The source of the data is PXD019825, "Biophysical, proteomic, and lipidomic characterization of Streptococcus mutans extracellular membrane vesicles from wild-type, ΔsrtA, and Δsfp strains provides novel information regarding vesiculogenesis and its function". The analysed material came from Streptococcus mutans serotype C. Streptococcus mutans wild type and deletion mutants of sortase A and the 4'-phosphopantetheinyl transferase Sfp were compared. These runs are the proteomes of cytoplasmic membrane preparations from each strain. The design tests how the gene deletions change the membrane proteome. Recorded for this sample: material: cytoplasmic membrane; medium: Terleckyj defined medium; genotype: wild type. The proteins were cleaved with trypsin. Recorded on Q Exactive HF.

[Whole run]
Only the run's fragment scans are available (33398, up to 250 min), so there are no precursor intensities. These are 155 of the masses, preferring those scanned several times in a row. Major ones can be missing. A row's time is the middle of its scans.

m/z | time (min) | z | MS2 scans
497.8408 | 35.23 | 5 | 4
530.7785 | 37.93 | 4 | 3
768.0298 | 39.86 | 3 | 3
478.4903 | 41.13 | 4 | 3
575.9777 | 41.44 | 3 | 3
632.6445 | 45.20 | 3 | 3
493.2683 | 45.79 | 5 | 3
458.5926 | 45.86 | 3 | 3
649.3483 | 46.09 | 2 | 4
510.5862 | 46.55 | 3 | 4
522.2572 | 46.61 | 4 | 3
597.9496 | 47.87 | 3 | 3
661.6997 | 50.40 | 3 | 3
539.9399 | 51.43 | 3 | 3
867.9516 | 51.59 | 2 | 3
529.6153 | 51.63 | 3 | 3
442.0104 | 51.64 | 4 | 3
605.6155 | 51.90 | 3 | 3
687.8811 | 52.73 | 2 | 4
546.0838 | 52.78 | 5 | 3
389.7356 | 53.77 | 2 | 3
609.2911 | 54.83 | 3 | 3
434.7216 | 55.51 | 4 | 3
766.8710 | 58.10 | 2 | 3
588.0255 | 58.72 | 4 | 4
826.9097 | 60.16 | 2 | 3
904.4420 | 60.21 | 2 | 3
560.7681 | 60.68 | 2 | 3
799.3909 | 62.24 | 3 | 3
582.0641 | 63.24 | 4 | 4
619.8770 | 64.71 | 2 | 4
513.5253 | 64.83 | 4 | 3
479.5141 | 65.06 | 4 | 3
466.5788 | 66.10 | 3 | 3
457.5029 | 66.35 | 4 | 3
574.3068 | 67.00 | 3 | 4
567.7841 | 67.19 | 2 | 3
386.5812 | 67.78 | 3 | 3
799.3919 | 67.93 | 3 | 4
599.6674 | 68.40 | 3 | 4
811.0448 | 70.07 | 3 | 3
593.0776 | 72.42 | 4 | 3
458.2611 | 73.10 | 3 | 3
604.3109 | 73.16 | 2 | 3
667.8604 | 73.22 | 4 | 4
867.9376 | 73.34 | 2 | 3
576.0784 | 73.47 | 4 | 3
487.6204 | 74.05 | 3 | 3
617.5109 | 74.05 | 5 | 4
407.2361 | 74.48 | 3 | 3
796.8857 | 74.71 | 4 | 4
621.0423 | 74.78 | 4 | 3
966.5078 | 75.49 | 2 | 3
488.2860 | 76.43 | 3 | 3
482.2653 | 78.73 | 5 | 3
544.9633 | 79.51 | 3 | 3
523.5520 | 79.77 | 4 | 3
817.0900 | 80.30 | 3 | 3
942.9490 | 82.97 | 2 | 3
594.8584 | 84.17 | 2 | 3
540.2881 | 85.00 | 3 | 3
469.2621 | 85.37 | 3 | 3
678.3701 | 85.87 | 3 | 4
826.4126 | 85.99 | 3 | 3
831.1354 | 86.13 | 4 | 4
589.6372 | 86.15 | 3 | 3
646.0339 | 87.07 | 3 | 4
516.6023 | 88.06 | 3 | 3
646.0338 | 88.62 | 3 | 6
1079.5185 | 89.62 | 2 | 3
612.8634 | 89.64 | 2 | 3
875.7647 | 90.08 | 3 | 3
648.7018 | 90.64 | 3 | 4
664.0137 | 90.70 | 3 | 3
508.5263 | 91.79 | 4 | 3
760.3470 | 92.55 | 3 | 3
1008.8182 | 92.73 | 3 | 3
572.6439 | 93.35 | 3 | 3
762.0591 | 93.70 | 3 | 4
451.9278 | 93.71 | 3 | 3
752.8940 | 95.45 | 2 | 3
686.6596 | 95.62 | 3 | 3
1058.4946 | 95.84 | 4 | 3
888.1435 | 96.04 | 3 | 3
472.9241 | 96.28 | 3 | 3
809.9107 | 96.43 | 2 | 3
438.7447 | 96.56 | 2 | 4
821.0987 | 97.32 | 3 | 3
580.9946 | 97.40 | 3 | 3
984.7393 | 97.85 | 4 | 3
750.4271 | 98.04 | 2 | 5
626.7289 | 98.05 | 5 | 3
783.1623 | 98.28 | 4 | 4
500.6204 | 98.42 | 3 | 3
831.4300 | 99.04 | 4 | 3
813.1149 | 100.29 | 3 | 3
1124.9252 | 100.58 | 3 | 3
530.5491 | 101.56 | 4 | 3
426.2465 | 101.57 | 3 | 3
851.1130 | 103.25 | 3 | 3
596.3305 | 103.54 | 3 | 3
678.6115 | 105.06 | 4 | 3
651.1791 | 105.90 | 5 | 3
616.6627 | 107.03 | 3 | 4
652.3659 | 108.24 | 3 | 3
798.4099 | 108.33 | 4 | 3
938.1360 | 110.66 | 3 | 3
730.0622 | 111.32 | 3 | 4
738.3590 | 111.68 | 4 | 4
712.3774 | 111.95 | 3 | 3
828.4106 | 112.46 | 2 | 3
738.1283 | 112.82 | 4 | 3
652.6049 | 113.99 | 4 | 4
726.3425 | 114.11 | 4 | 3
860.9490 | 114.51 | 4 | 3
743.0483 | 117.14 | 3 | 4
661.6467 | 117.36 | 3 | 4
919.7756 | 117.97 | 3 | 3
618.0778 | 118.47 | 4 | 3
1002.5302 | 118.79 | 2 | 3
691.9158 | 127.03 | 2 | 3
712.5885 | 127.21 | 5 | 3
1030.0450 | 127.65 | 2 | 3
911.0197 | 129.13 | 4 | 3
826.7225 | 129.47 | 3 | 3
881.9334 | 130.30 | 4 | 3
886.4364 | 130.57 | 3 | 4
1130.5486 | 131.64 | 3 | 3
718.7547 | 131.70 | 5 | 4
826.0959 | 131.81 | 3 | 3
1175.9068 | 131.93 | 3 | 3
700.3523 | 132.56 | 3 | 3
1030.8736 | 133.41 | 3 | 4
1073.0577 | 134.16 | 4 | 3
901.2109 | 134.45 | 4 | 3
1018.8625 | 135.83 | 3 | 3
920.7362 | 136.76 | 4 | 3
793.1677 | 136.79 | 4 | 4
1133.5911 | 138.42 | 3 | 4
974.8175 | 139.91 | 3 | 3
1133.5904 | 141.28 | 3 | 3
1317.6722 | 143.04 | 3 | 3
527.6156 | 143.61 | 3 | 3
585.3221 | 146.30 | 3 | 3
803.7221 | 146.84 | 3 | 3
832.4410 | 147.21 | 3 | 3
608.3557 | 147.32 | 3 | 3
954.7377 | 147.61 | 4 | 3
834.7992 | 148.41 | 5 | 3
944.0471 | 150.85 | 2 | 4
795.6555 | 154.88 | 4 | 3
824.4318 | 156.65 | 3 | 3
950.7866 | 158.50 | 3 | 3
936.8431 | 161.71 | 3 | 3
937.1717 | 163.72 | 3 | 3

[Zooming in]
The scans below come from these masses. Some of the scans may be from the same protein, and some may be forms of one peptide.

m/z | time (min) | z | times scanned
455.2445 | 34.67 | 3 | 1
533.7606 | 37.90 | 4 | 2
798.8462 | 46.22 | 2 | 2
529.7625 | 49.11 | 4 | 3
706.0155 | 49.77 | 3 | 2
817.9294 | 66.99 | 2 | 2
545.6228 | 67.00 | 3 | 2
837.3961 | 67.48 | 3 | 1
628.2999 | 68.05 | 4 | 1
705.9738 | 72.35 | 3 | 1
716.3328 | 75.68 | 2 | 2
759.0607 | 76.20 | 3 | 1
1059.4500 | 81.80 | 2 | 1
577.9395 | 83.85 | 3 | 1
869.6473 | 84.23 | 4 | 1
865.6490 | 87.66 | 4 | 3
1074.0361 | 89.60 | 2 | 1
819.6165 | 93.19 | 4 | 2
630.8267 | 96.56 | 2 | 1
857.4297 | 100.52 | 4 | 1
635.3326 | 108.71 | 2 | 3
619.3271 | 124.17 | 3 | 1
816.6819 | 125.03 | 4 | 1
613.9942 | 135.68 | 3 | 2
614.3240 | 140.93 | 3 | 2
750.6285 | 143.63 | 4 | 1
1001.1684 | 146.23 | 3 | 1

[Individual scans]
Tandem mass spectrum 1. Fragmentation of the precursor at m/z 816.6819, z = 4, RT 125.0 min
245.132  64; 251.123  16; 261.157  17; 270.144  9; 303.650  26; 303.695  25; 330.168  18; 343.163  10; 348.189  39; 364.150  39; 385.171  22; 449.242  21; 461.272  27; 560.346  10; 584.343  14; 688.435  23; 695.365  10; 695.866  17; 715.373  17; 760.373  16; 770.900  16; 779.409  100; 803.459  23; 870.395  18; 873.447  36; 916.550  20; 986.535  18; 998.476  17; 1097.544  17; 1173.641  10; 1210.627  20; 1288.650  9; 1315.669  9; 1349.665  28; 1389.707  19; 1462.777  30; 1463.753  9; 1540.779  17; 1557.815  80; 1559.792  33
ID: LMFTDILGTMKNVEIPATDEQLDKVLSNK [probable]
Protein: Glutamine synthetase (glnA, Q8DVU9)
Peak assignments: 261.157 (y2), 348.189 (y3), 461.272 (y4), 560.346 (y5), 688.435 (y6), 803.459 (y7), 916.550 (y8), 1173.641 (y10), 1288.650 (y11), 1389.707 (y12), 695.365 (y12²⁺), 1557.815 (y14), 779.409 (y14²⁺), 245.132 (b2), 1540.779 (y14-NH3), 770.900 (y14-NH3²⁺), 873.447 (b8-H2O), 270.144 (int PAT), 330.168 (int TDI), 343.163 (int NVE), 364.150 (int FTD), 385.171 (int PATD)

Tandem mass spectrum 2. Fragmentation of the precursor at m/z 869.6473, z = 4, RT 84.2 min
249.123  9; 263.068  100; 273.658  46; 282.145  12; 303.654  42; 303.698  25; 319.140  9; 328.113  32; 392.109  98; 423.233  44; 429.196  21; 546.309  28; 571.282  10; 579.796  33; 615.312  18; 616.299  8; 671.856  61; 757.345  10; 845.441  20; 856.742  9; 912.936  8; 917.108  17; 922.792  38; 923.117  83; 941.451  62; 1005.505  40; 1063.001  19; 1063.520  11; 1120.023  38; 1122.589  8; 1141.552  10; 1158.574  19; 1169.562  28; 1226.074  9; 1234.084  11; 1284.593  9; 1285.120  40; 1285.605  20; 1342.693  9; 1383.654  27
ID: M[+15.9949]DEFGNPTTEVNDKGGYFDLAPTDLADNTRR [confident]
Protein: Glutamine synthetase (glnA, Q8DVU9)
Peak assignments: 546.309 (y4), 273.658 (y4²⁺), 845.441 (y7), 423.233 (y7²⁺), 1158.574 (y10), 579.796 (y10²⁺), 615.312 (y11²⁺), 1342.693 (y12), 671.856 (y12²⁺), 912.936 (y16²⁺), 941.451 (y17²⁺), 1005.505 (y18²⁺), 1063.001 (y19²⁺), 1120.023 (y20²⁺), 1169.562 (y21²⁺), 1234.084 (y22²⁺), 1284.593 (y23²⁺), 856.742 (y23³⁺), 1383.654 (y25²⁺), 922.792 (y25³⁺), 263.068 (b2), 392.109 (b3), 1141.552 (y10-NH3), 571.282 (y10-NH3²⁺), 328.113 (b3-CH4SO), 319.140 (int FGN), 429.196 (int PTTE)

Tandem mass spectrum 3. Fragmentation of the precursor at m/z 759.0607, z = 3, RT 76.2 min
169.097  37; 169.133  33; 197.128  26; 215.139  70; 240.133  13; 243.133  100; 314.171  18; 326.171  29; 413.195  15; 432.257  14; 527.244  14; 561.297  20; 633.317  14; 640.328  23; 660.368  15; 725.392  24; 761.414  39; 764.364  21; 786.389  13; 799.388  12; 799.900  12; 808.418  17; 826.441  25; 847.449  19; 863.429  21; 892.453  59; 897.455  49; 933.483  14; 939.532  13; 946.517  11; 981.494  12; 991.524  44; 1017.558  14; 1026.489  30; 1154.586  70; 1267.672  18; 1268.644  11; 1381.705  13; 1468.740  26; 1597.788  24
ID: IEAPAPVESNIYVMTVEERK [confident]
Protein: Glutamine synthetase (glnA, Q8DVU9)
Peak assignments: 432.257 (y3), 561.297 (y4), 660.368 (y5), 761.414 (y6), 892.453 (y7), 991.524 (y8), 1154.586 (y9), 1267.672 (y10), 1381.705 (y11), 1468.740 (y12), 1597.788 (y13), 799.388 (y13²⁺), 897.455 (y15²⁺), 981.494 (y17²⁺), 243.133 (b2), 314.171 (b3), 215.139 (a2), 169.097 (int AP), 169.133 (int PV-CO), 197.128 (int PV), 240.133 (int APA), 326.171 (int PVE), 527.244 (int PVESN), 640.328 (int PVESNI)

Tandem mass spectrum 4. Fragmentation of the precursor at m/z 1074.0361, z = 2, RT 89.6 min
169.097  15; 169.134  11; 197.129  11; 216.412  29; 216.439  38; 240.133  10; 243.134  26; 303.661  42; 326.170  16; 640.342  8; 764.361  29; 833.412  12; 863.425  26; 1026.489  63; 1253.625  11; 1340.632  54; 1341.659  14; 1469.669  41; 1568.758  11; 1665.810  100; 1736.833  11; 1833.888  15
Compared with scan 3, this peptide measures about 128.10 Da lighter. Shared peaks include scan 3's b2. Shifted by that mass: that scan's y7 to 764.361 (y6 here), y8 to 863.425 (y7 here), y9 to 1026.489 (y8 here), y11 to 1253.625 (y10 here), y12 to 1340.632 (y11 here).
ID: IEAPAPVESNIYVMTVEER [confident]
Protein: Glutamine synthetase (glnA, Q8DVU9)
Peak assignments: 764.361 (y6), 863.425 (y7), 1026.489 (y8), 1253.625 (y10), 1340.632 (y11), 1469.669 (y12), 1568.758 (y13), 1665.810 (y14), 833.412 (y14²⁺), 1736.833 (y15), 1833.888 (y16), 243.134 (b2), 169.097 (int AP), 169.134 (int PV-CO), 197.129 (int PV), 240.133 (int APA), 326.170 (int PVE)

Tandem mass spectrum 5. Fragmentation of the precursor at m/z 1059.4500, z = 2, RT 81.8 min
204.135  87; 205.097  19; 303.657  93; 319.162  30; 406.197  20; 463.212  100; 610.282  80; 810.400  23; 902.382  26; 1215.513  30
ID: FGIN[+0.9840]GSGMHC[+57.0215]NMSLFGSDGK isolated at M+1 [probable]
Protein: Glutamine synthetase (glnA, Q8DVU9)
Peak assignments: 204.135 (y2), 319.162 (y3), 406.197 (y4), 463.212 (y5), 610.282 (y6), 810.400 (y8), 1215.513 (y11), 205.097 (b2), 902.382 (b9)

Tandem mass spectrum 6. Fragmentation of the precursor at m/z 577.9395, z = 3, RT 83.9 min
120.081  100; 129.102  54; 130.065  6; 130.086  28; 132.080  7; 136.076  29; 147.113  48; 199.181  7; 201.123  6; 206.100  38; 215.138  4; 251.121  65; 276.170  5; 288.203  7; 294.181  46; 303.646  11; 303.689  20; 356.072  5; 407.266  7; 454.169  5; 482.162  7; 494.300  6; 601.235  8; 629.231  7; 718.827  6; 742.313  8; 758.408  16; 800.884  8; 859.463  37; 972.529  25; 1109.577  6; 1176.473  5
ID: MFDDNHLTYTSLFK [confident]
Protein: LysR family transcriptional regulator (IGS65_002195, A0AAX1K3G5)
Peak assignments: 147.113 (y1), 294.181 (y2), 407.266 (y3), 494.300 (y4), 758.408 (y6), 859.463 (y7), 972.529 (y8), 1109.577 (y9), 800.884 (y13²⁺), 129.102 (y1-H2O), 130.086 (y1-NH3), 276.170 (y2-H2O), 718.827 (y12-NH3²⁺), 251.121 (a2), 201.123 (int SL), 215.138 (int LT), 482.162 (int DDNH), 120.081 (F immonium), 136.076 (Y immonium)

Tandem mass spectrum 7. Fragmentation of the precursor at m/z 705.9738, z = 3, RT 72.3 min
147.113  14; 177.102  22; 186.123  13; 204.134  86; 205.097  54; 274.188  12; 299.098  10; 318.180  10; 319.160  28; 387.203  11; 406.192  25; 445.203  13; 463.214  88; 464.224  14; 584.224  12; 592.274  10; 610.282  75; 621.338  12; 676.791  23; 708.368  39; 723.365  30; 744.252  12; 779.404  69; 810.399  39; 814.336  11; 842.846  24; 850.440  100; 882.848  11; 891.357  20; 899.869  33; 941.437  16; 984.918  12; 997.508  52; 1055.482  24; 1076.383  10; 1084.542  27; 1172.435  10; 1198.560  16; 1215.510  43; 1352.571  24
ID: FGINGSGMHC[+57.0215]NMSLFGSDGK [confident]
Protein: Glutamine synthetase (glnA, Q8DVU9)
Peak assignments: 147.113 (y1), 204.134 (y2), 319.160 (y3), 406.192 (y4), 463.214 (y5), 610.282 (y6), 723.365 (y7), 810.399 (y8), 941.437 (y9), 1055.482 (y10), 1215.510 (y11), 1352.571 (y12), 676.791 (y12²⁺), 814.336 (y15²⁺), 842.846 (y16²⁺), 899.869 (y17²⁺), 984.918 (y19²⁺), 205.097 (b2), 318.180 (b3), 186.123 (y2-H2O), 445.203 (y5-H2O), 592.274 (y6-H2O), 891.357 (y17-NH3²⁺), 177.102 (a2)

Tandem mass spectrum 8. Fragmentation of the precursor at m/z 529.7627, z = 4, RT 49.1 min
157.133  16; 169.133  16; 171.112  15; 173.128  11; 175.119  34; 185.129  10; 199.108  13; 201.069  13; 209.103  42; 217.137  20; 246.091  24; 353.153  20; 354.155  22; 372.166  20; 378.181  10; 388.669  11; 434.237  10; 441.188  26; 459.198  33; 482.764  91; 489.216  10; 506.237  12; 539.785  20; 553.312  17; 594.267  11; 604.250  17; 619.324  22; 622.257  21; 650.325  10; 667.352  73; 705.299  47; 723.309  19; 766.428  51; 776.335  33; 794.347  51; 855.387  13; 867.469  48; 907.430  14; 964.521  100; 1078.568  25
ID: HAYSYTAIMNPTVNSYKR [confident]
Protein: Glutamine synthetase (glnA, Q8DVU9)
Peak assignments: 175.119 (y1), 553.312 (y4), 667.352 (y5), 766.428 (y6), 867.469 (y7), 434.237 (y7²⁺), 964.521 (y8), 482.764 (y8²⁺), 1078.568 (y9), 539.785 (y9²⁺), 209.103 (b2), 372.166 (b3), 459.198 (b4), 622.257 (b5), 723.309 (b6), 794.347 (b7), 907.430 (b8), 650.325 (y5-NH3), 354.155 (b3-H2O), 441.188 (b4-H2O), 604.250 (b5-H2O), 705.299 (b6-H2O), 353.153 (b6-H2O²⁺), 776.335 (b7-H2O), 388.669 (b7-H2O²⁺), 594.267 (a5), 157.133 (int AI-CO), 171.112 (int PT-CO), 185.129 (int AI), 199.108 (int PT), 246.091 (int MN)

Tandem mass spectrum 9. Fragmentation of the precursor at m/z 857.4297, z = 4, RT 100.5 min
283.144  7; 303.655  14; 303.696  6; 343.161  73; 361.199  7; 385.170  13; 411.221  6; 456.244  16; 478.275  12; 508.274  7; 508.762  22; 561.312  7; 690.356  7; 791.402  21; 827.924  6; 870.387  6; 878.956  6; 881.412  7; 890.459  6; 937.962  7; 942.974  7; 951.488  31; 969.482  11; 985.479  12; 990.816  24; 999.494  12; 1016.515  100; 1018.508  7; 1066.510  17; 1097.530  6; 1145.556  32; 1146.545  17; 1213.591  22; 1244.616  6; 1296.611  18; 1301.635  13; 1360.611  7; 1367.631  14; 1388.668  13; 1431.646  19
ID: NVEIPATDEQLDKVLSNKAM[+15.9949]FDGSSIEGFVR isolated at M+1 [possible] / NVEIPATDEQLDKVLSN[+0.9840]KAM[+15.9949]FDGSSIEGFVR [unlikely]
A deamidated peptide is hard to tell from a heavier isotope of the unmodified one.
Protein: Glutamine synthetase (glnA, Q8DVU9)
Peak assignments, taking the likeliest candidate: 478.275 (y4), 951.488 (y9), 1066.510 (y10), 1213.591 (y11), 1360.611 (y12), 1431.646 (y13), 990.816 (y27³⁺), 343.161 (b3), 456.244 (b4), 1296.611 (y12-CH4SO), 1301.635 (b24-NH3²⁺), 385.170 (int PATD), 411.221 (int EIPA)

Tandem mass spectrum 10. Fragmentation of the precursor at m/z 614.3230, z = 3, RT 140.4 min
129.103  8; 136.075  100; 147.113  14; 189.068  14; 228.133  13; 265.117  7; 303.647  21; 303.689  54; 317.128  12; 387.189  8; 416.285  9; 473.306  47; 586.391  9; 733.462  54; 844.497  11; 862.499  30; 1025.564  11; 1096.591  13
ID: GMQLSEVAYQ[+0.9840]FLGGLVK [confident]
Protein: Glutamine synthetase (glnA, Q8DVU9)
Peak assignments: 147.113 (y1), 416.285 (y4), 473.306 (y5), 586.391 (y6), 733.462 (y7), 862.499 (y8), 1025.564 (y9), 1096.591 (y10), 189.068 (b2), 317.128 (b3), 129.103 (y1-H2O), 228.133 (int LGG), 387.189 (int SEVA), 136.075 (Y immonium)

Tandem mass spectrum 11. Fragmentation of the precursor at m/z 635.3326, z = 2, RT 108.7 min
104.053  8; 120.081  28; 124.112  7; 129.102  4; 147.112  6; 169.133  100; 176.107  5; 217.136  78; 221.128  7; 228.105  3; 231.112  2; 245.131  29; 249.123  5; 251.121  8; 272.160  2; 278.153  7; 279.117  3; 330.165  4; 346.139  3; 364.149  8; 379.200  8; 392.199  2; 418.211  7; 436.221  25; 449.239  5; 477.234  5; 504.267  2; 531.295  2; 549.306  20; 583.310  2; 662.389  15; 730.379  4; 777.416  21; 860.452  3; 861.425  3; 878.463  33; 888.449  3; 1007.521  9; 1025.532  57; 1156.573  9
ID: LMFTDILGTMK [confident]
Protein: Glutamine synthetase (glnA, Q8DVU9)
Peak assignments: 147.112 (y1), 278.153 (y2), 379.200 (y3), 436.221 (y4), 549.306 (y5), 662.389 (y6), 777.416 (y7), 878.463 (y8), 1025.532 (y9), 1156.573 (y10), 245.131 (b2), 392.199 (b3), 129.102 (y1-H2O), 418.211 (y4-H2O), 531.295 (y5-H2O), 860.452 (y8-H2O), 1007.521 (y9-H2O), 504.267 (y9-H2O²⁺), 217.136 (a2), 221.128 (int FT-CO), 231.112 (int FT-H2O), 249.123 (int FT), 251.121 (int MF-CO), 272.160 (int LGT), 279.117 (int MF), 330.165 (int TDI), 346.139 (int FTD-H2O), 364.149 (int FTD), 477.234 (int FTDI), 104.053 (M immonium), 120.081 (F immonium)

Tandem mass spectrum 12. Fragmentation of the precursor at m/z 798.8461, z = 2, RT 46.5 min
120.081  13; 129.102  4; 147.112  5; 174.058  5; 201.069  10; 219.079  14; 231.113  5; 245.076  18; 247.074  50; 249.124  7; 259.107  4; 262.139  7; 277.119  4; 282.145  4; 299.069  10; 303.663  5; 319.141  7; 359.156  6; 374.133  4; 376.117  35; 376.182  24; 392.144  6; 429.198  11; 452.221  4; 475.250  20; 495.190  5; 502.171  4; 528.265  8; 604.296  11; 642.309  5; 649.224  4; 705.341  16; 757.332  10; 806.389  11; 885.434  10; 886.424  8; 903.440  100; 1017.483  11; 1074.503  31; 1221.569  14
ID: MDEFGNPTTEVNDK [confident]
Protein: Glutamine synthetase (glnA, Q8DVU9)
Peak assignments: 147.112 (y1), 262.139 (y2), 376.182 (y3), 475.250 (y4), 604.296 (y5), 705.341 (y6), 806.389 (y7), 903.440 (y8), 452.221 (y8²⁺), 1017.483 (y9), 1074.503 (y10), 1221.569 (y11), 247.074 (b2), 376.117 (b3), 129.102 (y1-H2O), 359.156 (y3-NH3), 885.434 (y8-H2O), 219.079 (a2), 245.076 (int DE), 249.124 (int EF-CO), 259.107 (int EF-H2O), 277.119 (int EF), 319.141 (int FGN), 374.133 (int DEF-H2O), 392.144 (int DEF), 429.198 (int PTTE), 528.265 (int PTTEV), 642.309 (int PTTEVN), 120.081 (F immonium)

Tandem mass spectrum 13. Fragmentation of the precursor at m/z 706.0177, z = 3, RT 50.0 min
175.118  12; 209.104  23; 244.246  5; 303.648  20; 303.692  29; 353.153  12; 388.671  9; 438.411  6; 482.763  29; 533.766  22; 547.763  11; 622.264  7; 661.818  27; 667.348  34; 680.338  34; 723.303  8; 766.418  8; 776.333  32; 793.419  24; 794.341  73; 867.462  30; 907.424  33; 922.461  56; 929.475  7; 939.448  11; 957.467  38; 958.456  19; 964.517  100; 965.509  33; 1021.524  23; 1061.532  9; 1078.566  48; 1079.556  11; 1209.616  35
The same neutral mass as scan 8, at another charge. The peaks in common include scan 8's b8, y1, y5, y6, y7, y8, y8²⁺ and y9.
ID: HAYSYTAIMNPTVNSYKR [confident]
Protein: Glutamine synthetase (glnA, Q8DVU9)
Peak assignments: 175.118 (y1), 667.348 (y5), 766.418 (y6), 867.462 (y7), 964.517 (y8), 482.763 (y8²⁺), 1078.566 (y9), 1209.616 (y10), 209.104 (b2), 622.264 (b5), 723.303 (b6), 794.341 (b7), 907.424 (b8), 1061.532 (y9-NH3), 353.153 (b6-H2O²⁺), 776.333 (b7-H2O), 388.671 (b7-H2O²⁺)

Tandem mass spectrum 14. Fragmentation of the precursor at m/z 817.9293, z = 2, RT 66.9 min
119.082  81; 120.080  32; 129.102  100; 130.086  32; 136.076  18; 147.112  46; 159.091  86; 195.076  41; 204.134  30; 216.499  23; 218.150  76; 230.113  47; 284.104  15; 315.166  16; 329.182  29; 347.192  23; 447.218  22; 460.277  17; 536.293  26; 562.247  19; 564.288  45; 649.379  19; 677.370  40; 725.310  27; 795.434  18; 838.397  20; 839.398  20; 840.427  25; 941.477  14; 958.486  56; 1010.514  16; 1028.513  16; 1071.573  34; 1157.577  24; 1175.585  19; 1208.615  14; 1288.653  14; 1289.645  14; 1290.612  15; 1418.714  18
ID: AALGNHIYTSFLEAK [confident]
Protein: Glutamine synthetase (glnA, Q8DVU9)
Peak assignments: 147.112 (y1), 218.150 (y2), 347.192 (y3), 460.277 (y4), 795.434 (y7), 958.486 (y8), 1071.573 (y9), 536.293 (y9²⁺), 1208.615 (y10), 564.288 (b6), 677.370 (b7), 840.427 (b8), 941.477 (b9), 1028.513 (b10), 1175.585 (b11), 1288.653 (b12), 129.102 (y1-H2O), 130.086 (y1-NH3), 329.182 (y3-H2O), 1010.514 (b10-H2O), 1157.577 (b11-H2O), 649.379 (a7), 120.080 (F immonium), 136.076 (Y immonium)
Apparently also in the isolation window: TQSAWNSDSEKPFDDHLQNGAVLYDNEGK (4+, m/z 817.12): 204.134 (y2), 230.113 (b2), 447.218 (y4), 562.247 (y5), 725.310 (y6), 838.397 (y7)

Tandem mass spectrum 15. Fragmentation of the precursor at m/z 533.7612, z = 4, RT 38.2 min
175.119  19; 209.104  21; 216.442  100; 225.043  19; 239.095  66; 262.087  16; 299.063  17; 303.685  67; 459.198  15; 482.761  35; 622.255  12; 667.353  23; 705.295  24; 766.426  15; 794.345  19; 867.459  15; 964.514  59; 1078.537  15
Compared with scan 13, the neutral mass is about 15.98 Da heavier. Shared peaks include scan 13's b5, b7, y1, y5, y6, y7, y8 and y8²⁺.
ID: HAYSYTAIM[+15.9949]NPTVNSYKR [confident]
Protein: Glutamine synthetase (glnA, Q8DVU9)
Peak assignments: 175.119 (y1), 667.353 (y5), 766.426 (y6), 867.459 (y7), 964.514 (y8), 482.761 (y8²⁺), 209.104 (b2), 459.198 (b4), 622.255 (b5), 794.345 (b7), 705.295 (b6-H2O), 262.087 (int M[+15.9949]N)

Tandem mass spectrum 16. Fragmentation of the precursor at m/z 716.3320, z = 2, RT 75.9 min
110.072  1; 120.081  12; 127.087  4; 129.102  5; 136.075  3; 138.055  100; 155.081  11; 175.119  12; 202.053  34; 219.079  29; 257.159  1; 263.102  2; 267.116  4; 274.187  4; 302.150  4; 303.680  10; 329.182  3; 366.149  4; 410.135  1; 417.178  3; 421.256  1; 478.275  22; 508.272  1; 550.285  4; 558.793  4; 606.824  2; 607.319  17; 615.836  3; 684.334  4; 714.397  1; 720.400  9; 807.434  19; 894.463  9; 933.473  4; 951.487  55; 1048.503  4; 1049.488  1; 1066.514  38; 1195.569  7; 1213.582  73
ID: AM[+15.9949]FDGSSIEGFVR [confident]
Protein: Glutamine synthetase (glnA, Q8DVU9)
Peak assignments: 175.119 (y1), 274.187 (y2), 421.256 (y3), 478.275 (y4), 607.319 (y5), 720.400 (y6), 807.434 (y7), 894.463 (y8), 951.487 (y9), 1066.514 (y10), 1213.582 (y11), 219.079 (b2), 366.149 (b3), 257.159 (y2-NH3), 933.473 (y9-H2O), 1048.503 (y10-H2O), 1049.488 (y10-NH3), 1195.569 (y11-H2O), 155.081 (b2-CH4SO), 302.150 (b3-CH4SO), 417.178 (b4-CH4SO), 684.334 (prec-CH4SO²⁺), 263.102 (int FD), 410.135 (int M[+15.9949]FD), 120.081 (F immonium)

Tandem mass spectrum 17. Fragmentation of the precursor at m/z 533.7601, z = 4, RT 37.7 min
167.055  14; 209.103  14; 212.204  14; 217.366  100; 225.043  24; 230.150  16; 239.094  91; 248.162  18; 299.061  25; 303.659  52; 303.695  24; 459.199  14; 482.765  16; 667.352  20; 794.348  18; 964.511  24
The same precursor as scan 15. Recurring here: scan 15's b2, b4, b7, y5, y8 and y8²⁺.
ID: HAYSYTAIM[+15.9949]NPTVNSYKR [probable]
Protein: Glutamine synthetase (glnA, Q8DVU9)
Peak assignments: 667.352 (y5), 964.511 (y8), 482.765 (y8²⁺), 209.103 (b2), 459.199 (b4), 794.348 (b7)

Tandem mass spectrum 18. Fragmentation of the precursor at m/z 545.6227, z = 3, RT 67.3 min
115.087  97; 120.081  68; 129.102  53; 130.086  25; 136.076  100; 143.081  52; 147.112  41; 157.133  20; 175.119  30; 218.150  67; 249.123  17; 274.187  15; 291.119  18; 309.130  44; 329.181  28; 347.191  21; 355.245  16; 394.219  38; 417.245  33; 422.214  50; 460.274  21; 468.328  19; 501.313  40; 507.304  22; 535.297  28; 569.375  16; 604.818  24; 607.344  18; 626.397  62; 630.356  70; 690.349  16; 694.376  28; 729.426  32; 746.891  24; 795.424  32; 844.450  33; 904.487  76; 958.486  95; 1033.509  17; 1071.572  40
The same neutral mass as scan 14, in a different charge state and at about the same time. Recurring here: that scan's y1, y2, y3, y4, y7, y8 and y9.
ID: AALGNHIYTSFLEAK [confident]
Protein: Glutamine synthetase (glnA, Q8DVU9)
Peak assignments: 147.112 (y1), 218.150 (y2), 347.191 (y3), 460.274 (y4), 607.344 (y5), 694.376 (y6), 795.424 (y7), 958.486 (y8), 1071.572 (y9), 604.818 (y10²⁺), 690.349 (y12²⁺), 746.891 (y13²⁺), 143.081 (b2), 129.102 (y1-H2O), 130.086 (y1-NH3), 329.181 (y3-H2O), 115.087 (a2), 309.130 (int GNH), 422.214 (int LGNH), 120.081 (F immonium), 136.076 (Y immonium)
Apparently also in the isolation window: RVVLTGYDVENIVR (3+, m/z 544.97): 175.119 (y1), 274.187 (y2), 355.245 (b3), 468.328 (b4), 501.313 (y4), 569.375 (b5), 626.397 (b6), 630.356 (y5), 729.426 (y6), 844.450 (y7), 904.487 (b8)

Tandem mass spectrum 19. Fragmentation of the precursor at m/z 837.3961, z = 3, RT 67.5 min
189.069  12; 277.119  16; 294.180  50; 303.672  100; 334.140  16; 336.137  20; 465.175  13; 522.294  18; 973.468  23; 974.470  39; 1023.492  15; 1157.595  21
ID: MGFEVEASHHEVAIGQHEIDFK [probable]
Protein: Glutamine synthetase (glnA, Q8DVU9)
Peak assignments: 294.180 (y2), 522.294 (y4), 973.468 (y8), 1157.595 (y10), 1023.492 (y18²⁺), 189.069 (b2), 336.137 (b3), 465.175 (b4), 277.119 (int FE), 334.140 (int GFE)

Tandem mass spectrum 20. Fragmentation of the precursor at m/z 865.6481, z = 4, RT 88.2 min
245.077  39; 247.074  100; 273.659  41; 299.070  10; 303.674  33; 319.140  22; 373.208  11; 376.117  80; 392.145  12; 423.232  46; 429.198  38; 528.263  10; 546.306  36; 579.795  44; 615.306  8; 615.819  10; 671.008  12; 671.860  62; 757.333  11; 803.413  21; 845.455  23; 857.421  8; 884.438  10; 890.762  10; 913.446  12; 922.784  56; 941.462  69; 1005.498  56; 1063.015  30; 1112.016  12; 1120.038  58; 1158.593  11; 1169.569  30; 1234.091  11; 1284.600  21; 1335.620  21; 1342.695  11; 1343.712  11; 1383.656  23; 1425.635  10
Against scan 2, the neutral mass is about 16.00 Da lighter. Shared peaks include that scan's y18²⁺, y19²⁺, y20²⁺, y21²⁺, y22²⁺, y23²⁺, y25²⁺ and y25³⁺. Moved by the same mass: scan 2's b2 to 247.074, b3 to 376.117.
ID: MDEFGNPTTEVNDKGGYFDLAPTDLADNTRR [confident]
Protein: Glutamine synthetase (glnA, Q8DVU9)
Peak assignments: 546.306 (y4), 273.659 (y4²⁺), 845.455 (y7), 423.232 (y7²⁺), 1158.593 (y10), 579.795 (y10²⁺), 615.306 (y11²⁺), 1342.695 (y12), 671.860 (y12²⁺), 884.438 (y15²⁺), 941.462 (y17²⁺), 1005.498 (y18²⁺), 1063.015 (y19²⁺), 1120.038 (y20²⁺), 1169.569 (y21²⁺), 1234.091 (y22²⁺), 1284.600 (y23²⁺), 1383.656 (y25²⁺), 922.784 (y25³⁺), 247.074 (b2), 376.117 (b3), 245.077 (int DE), 319.140 (int FGN), 392.145 (int DEF), 429.198 (int PTTE), 528.263 (int PTTEV)

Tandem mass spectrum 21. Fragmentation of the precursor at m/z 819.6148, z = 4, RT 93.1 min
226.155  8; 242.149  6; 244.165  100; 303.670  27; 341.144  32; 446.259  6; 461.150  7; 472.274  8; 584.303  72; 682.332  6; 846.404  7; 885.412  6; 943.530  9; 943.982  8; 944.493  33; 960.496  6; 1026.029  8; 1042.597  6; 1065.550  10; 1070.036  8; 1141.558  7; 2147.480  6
ID: FGINGSGMHC[+57.0215]NMSLFGSDGKNAFFDPQDPK [possible]
Protein: Glutamine synthetase (glnA, Q8DVU9), if the peptide is right
Peak assignments: 244.165 (y2), 584.303 (y5), 846.404 (y7), 682.332 (y12²⁺), 885.412 (y16²⁺), 226.155 (y2-H2O), 341.144 (int DPQ)

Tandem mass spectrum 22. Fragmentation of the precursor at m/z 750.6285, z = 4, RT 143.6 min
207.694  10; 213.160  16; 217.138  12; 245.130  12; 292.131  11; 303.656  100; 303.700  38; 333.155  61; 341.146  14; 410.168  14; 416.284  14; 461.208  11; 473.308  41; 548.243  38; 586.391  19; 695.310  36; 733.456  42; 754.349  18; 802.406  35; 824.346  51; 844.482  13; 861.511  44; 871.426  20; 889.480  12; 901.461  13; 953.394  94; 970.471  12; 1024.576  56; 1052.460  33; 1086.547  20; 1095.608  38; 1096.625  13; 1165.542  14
Relative to scan 10, this peptide measures about 1158.54 Da heavier. Shared peaks include scan 10's y4, y5, y6 and y7.
ID: NAFFDPQDPKGMQLSEVAYQFLGGLVK [probable]
Protein: Glutamine synthetase (glnA, Q8DVU9)
Peak assignments: 416.284 (y4), 473.308 (y5), 586.391 (y6), 733.456 (y7), 861.511 (y8), 1024.576 (y9), 1095.608 (y10), 802.406 (y22³⁺), 333.155 (b3), 844.482 (y8-NH3), 341.146 (int DPQ), 410.168 (int FFD)
Apparently also in the isolation window: IMLETDVVGQLVEEFSNRGD (3+, m/z 751.03): 245.130 (b2), 461.208 (y4), 548.243 (y5), 695.310 (y6), 824.346 (y7), 901.461 (b8), 953.394 (y8), 1052.460 (y9), 1086.547 (b10), 1165.542 (y10)

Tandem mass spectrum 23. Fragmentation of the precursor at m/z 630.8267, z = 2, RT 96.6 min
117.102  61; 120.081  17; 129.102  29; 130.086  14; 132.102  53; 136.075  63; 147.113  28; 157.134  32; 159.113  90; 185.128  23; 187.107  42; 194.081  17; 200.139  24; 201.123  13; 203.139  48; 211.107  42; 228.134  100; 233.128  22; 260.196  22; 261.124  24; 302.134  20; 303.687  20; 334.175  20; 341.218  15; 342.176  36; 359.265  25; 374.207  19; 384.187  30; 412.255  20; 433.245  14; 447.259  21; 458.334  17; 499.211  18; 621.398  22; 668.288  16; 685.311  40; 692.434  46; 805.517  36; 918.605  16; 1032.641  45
ID: SVDPTANPYLAL [probable]
Protein: Glutamine synthetase (glnA, Q8DVU9)
Peak assignments: 132.102 (y1), 203.139 (y2), 187.107 (b2), 302.134 (b3), 685.311 (b7), 185.128 (y2-H2O), 668.288 (b7-NH3), 159.113 (a2), 374.207 (int PYL), 384.187 (int PTAN), 136.075 (Y immonium)

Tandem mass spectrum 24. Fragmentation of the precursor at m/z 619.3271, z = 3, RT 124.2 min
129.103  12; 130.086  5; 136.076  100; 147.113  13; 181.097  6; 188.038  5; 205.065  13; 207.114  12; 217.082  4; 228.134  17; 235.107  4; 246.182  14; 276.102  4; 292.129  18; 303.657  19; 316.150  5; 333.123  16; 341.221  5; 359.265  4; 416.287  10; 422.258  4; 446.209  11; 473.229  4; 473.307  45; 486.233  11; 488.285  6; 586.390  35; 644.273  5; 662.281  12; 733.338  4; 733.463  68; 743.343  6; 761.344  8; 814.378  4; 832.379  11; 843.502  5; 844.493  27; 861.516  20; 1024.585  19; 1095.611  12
Compared with scan 10, this peptide measures about 15.01 Da heavier. The peaks in common include scan 10's y1, y4, y5, y6 and y7.
ID: GM[+15.9949]QLSEVAYQFLGGLVK [confident]
Protein: Glutamine synthetase (glnA, Q8DVU9)
Peak assignments: 147.113 (y1), 246.182 (y2), 359.265 (y3), 416.287 (y4), 473.307 (y5), 586.390 (y6), 733.463 (y7), 861.516 (y8), 1024.585 (y9), 1095.611 (y10), 205.065 (b2), 333.123 (b3), 446.209 (b4), 662.281 (b6), 761.344 (b7), 832.379 (b8), 129.103 (y1-H2O), 130.086 (y1-NH3), 844.493 (y8-NH3), 644.273 (b6-H2O), 743.343 (b7-H2O), 814.378 (b8-H2O), 207.114 (int AY-CO), 217.082 (int SE), 228.134 (int LGG), 235.107 (int AY), 276.102 (int M[+15.9949]Q), 292.129 (int YQ), 316.150 (int SEV), 341.221 (int LGGL), 136.076 (Y immonium)

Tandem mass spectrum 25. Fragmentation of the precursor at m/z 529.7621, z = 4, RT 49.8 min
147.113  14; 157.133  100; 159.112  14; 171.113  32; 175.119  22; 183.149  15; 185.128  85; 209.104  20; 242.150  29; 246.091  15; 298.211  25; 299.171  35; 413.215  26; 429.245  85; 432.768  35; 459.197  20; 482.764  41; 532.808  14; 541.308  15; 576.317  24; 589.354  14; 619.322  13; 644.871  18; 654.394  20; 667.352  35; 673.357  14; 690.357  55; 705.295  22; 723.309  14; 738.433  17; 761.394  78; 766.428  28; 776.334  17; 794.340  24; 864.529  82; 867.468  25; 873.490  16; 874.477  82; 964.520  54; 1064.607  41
The same precursor as scan 8. Shared peaks include that scan's b4, b6, b7, y1, y5, y7, y8 and y8²⁺.
ID: HAYSYTAIMNPTVNSYKR [confident]
Protein: Glutamine synthetase (glnA, Q8DVU9)
Peak assignments: 175.119 (y1), 667.352 (y5), 867.468 (y7), 964.520 (y8), 482.764 (y8²⁺), 209.104 (b2), 459.197 (b4), 723.309 (b6), 794.340 (b7), 705.295 (b6-H2O), 776.334 (b7-H2O)
Apparently also in the isolation window: AILANFPNAK (2+, m/z 529.80): 147.113 (y1), 185.128 (b2), 298.211 (b3), 429.245 (y4), 576.317 (y5), 690.357 (y6), 761.394 (y7), 874.477 (y8)

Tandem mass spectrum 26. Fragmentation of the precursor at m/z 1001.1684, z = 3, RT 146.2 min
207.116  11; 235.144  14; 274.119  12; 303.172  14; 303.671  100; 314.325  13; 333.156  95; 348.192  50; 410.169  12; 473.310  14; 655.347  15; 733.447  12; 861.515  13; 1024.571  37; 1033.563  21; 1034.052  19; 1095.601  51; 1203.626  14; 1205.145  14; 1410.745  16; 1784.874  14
ID: NAFFDPQDPKGMQLSEVAYQFLGGLVK isolated at M+2 [unlikely] / NAFFDPQ[+0.9840]DPKGMQLSEVAYQFLGGLVK isolated at M+1 [unlikely] / NAFFDPQDPKGMQ[+0.9840]LSEVAYQFLGGLVK isolated at M+1 [unlikely]
A deamidated peptide is hard to tell from a heavier isotope of the unmodified one.
Protein: Glutamine synthetase (glnA, Q8DVU9)
Peak assignments, taking the likeliest candidate: 473.310 (y5), 733.447 (y7), 861.515 (y8), 1024.571 (y9), 1095.601 (y10), 1410.745 (y13), 333.156 (b3), 410.169 (int FFD)

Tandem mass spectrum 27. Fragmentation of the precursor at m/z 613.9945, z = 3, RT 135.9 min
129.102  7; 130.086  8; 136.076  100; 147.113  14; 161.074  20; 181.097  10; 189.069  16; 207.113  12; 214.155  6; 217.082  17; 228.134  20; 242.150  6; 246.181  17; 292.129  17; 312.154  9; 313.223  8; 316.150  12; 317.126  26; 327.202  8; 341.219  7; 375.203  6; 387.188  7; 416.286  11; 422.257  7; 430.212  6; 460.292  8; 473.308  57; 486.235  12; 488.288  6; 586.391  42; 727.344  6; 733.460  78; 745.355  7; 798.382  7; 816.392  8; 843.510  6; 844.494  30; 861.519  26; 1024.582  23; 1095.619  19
Against scan 10, this peptide measures about 0.99 Da lighter. The peaks in common include that scan's b2, b3, y1, y4, y5, y6 and y7. Moved by the same mass: scan 10's y8 to 861.519, y9 to 1024.582, y10 to 1095.619.
ID: GMQLSEVAYQFLGGLVK [confident]
Protein: Glutamine synthetase (glnA, Q8DVU9)
Peak assignments: 147.113 (y1), 246.181 (y2), 416.286 (y4), 473.308 (y5), 586.391 (y6), 733.460 (y7), 861.519 (y8), 1024.582 (y9), 1095.619 (y10), 189.069 (b2), 317.126 (b3), 430.212 (b4), 745.355 (b7), 816.392 (b8), 129.102 (y1-H2O), 130.086 (y1-NH3), 844.494 (y8-NH3), 727.344 (b7-H2O), 798.382 (b8-H2O), 161.074 (a2), 214.155 (int QL-CO), 217.082 (int SE), 228.134 (int LGG), 242.150 (int QL), 292.129 (int YQ), 316.150 (int SEV), 327.202 (int GGLV), 341.219 (int LGGL), 375.203 (int FLGG), 387.188 (int SEVA), 136.076 (Y immonium)

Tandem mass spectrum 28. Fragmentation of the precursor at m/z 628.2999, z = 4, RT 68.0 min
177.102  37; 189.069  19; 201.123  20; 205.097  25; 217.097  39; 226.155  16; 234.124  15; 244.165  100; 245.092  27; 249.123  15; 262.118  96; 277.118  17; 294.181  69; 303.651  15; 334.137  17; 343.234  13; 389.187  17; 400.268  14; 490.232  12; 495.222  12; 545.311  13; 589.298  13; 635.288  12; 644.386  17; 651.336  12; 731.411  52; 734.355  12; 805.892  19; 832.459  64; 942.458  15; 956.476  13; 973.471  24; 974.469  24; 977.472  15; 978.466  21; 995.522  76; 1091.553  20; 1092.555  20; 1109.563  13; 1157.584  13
Same neutral mass as scan 19, in a different charge state. The peaks in common include scan 19's b2, y2, y8 and y10.
ID: MGFEVEASHHEVAIGQHEIDFK [possible]
Protein: Glutamine synthetase (glnA, Q8DVU9), if the peptide is right
Peak assignments: 294.181 (y2), 651.336 (y5), 973.471 (y8), 1157.584 (y10), 189.069 (b2), 974.469 (y8 isotope)
Apparently also in the isolation window: FNYTSVMAVPK (2+, m/z 628.82): 244.165 (y2), 262.118 (b2), 343.234 (y3), 545.311 (y5), 731.411 (y7), 832.459 (y8), 995.522 (y9), 1109.563 (y10)

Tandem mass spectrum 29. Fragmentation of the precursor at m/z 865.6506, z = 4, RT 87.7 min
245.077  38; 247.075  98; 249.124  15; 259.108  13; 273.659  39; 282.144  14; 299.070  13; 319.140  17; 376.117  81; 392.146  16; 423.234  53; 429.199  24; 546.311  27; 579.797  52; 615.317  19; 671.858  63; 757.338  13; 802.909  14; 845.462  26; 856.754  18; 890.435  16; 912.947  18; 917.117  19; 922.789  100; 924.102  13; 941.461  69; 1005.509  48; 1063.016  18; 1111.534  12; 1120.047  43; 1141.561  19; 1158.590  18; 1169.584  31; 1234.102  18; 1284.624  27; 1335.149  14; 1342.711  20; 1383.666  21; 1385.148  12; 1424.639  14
The same precursor as scan 20. Shared peaks include that scan's y18²⁺, y19²⁺, y20²⁺, y21²⁺, y22²⁺, y23²⁺, y25²⁺ and y25³⁺.
ID: MDEFGNPTTEVNDKGGYFDLAPTDLADNTRR [confident]
Protein: Glutamine synthetase (glnA, Q8DVU9)
Peak assignments: 546.311 (y4), 273.659 (y4²⁺), 845.462 (y7), 423.234 (y7²⁺), 1158.590 (y10), 579.797 (y10²⁺), 615.317 (y11²⁺), 1342.711 (y12), 671.858 (y12²⁺), 802.909 (y14²⁺), 912.947 (y16²⁺), 941.461 (y17²⁺), 1005.509 (y18²⁺), 1063.016 (y19²⁺), 1120.047 (y20²⁺), 1169.584 (y21²⁺), 1234.102 (y22²⁺), 1284.624 (y23²⁺), 856.754 (y23³⁺), 1335.149 (y24²⁺), 890.435 (y24³⁺), 1383.666 (y25²⁺), 922.789 (y25³⁺), 247.075 (b2), 376.117 (b3), 1141.561 (y10-NH3), 1111.534 (y20-NH3²⁺), 245.077 (int DE), 319.140 (int FGN), 392.146 (int DEF), 429.199 (int PTTE)

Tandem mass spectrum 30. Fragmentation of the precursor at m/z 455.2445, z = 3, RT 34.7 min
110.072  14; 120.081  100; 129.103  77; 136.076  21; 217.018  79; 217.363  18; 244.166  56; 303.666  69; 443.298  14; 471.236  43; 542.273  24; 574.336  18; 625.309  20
ID: HGLYATFMAKPK [probable]
Protein: Glutamine synthetase (glnA, Q8DVU9)
Peak assignments: 244.166 (y2), 443.298 (y4), 574.336 (y5), 471.236 (b4), 542.273 (b5), 129.103 (y1-H2O), 625.309 (b6-H2O), 110.072 (H immonium), 120.081 (F immonium), 136.076 (Y immonium)

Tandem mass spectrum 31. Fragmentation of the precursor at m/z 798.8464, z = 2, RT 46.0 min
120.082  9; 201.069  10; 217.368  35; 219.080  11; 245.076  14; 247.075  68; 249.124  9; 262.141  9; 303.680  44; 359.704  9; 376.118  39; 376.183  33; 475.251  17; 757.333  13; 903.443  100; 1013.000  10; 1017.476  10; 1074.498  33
Same precursor as scan 12. Shared peaks include scan 12's b2, b3, y2, y3, y4, y8, y9 and y10.
ID: MDEFGNPTTEVNDK [confident]
Protein: Glutamine synthetase (glnA, Q8DVU9)
Peak assignments: 262.141 (y2), 376.183 (y3), 475.251 (y4), 903.443 (y8), 1017.476 (y9), 1074.498 (y10), 247.075 (b2), 376.118 (b3), 219.080 (a2), 245.076 (int DE), 120.082 (F immonium)

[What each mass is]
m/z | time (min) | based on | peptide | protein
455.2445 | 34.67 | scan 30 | HGLYATFMAKPK | glnA
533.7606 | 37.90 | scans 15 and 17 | HAYSYTAIM[+15.9949]NPTVNSYKR | glnA
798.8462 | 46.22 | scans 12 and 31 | MDEFGNPTTEVNDK | glnA
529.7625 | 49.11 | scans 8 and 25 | HAYSYTAIMNPTVNSYKR | glnA
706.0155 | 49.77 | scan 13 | HAYSYTAIMNPTVNSYKR | glnA
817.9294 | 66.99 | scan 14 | AALGNHIYTSFLEAK | glnA
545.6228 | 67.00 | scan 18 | AALGNHIYTSFLEAK | glnA
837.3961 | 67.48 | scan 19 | MGFEVEASHHEVAIGQHEIDFK | glnA
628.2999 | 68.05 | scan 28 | MGFEVEASHHEVAIGQHEIDFK (uncertain) | glnA, if the peptide is right
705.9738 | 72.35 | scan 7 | FGINGSGMHC[+57.0215]NMSLFGSDGK | glnA
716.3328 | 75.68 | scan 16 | AM[+15.9949]FDGSSIEGFVR | glnA
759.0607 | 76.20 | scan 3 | IEAPAPVESNIYVMTVEERK | glnA
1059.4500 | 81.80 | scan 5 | FGIN[+0.9840]GSGMHC[+57.0215]NMSLFGSDGK isolated at M+1 | glnA
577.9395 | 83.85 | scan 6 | MFDDNHLTYTSLFK | LysR family transcriptional regulator (A0AAX1K3G5)
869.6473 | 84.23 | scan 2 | M[+15.9949]DEFGNPTTEVNDKGGYFDLAPTDLADNTRR | glnA
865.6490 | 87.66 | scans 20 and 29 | MDEFGNPTTEVNDKGGYFDLAPTDLADNTRR | glnA
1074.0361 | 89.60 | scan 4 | IEAPAPVESNIYVMTVEER | glnA
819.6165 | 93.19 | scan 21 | FGINGSGMHC[+57.0215]NMSLFGSDGKNAFFDPQDPK (uncertain) | glnA, if the peptide is right
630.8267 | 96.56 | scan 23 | SVDPTANPYLAL | glnA
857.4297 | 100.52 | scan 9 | NVEIPATDEQLDKVLSNKAM[+15.9949]FDGSSIEGFVR isolated at M+1 (uncertain) | glnA
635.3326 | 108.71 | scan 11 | LMFTDILGTMK | glnA
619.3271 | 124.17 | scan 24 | GM[+15.9949]QLSEVAYQFLGGLVK | glnA
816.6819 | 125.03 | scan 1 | LMFTDILGTMKNVEIPATDEQLDKVLSNK | glnA
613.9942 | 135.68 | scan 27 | GMQLSEVAYQFLGGLVK | glnA
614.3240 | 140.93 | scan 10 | GMQLSEVAYQ[+0.9840]FLGGLVK | glnA
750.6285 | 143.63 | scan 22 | NAFFDPQDPKGMQLSEVAYQFLGGLVK | glnA
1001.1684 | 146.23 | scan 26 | NAFFDPQDPKGMQLSEVAYQFLGGLVK isolated at M+2 (uncertain) | glnA

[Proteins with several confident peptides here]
- Scans 1, 2, 3, 4, 5, 7, 8, 9, 10, 11, 12, 13, 14, 15, 16, 17, 18, 19, 20, 22, 23, 24, 25, 26, 27, 29, 30 and 31: 16 peptides of Glutamine synthetase (glnA, Q8DVU9). These scans cover residues 22-63, 141-171, 180-201, 226-302, 340-351, 366-385 and 411-425 of its 448 residues. Scans 21 and 28 may belong here too.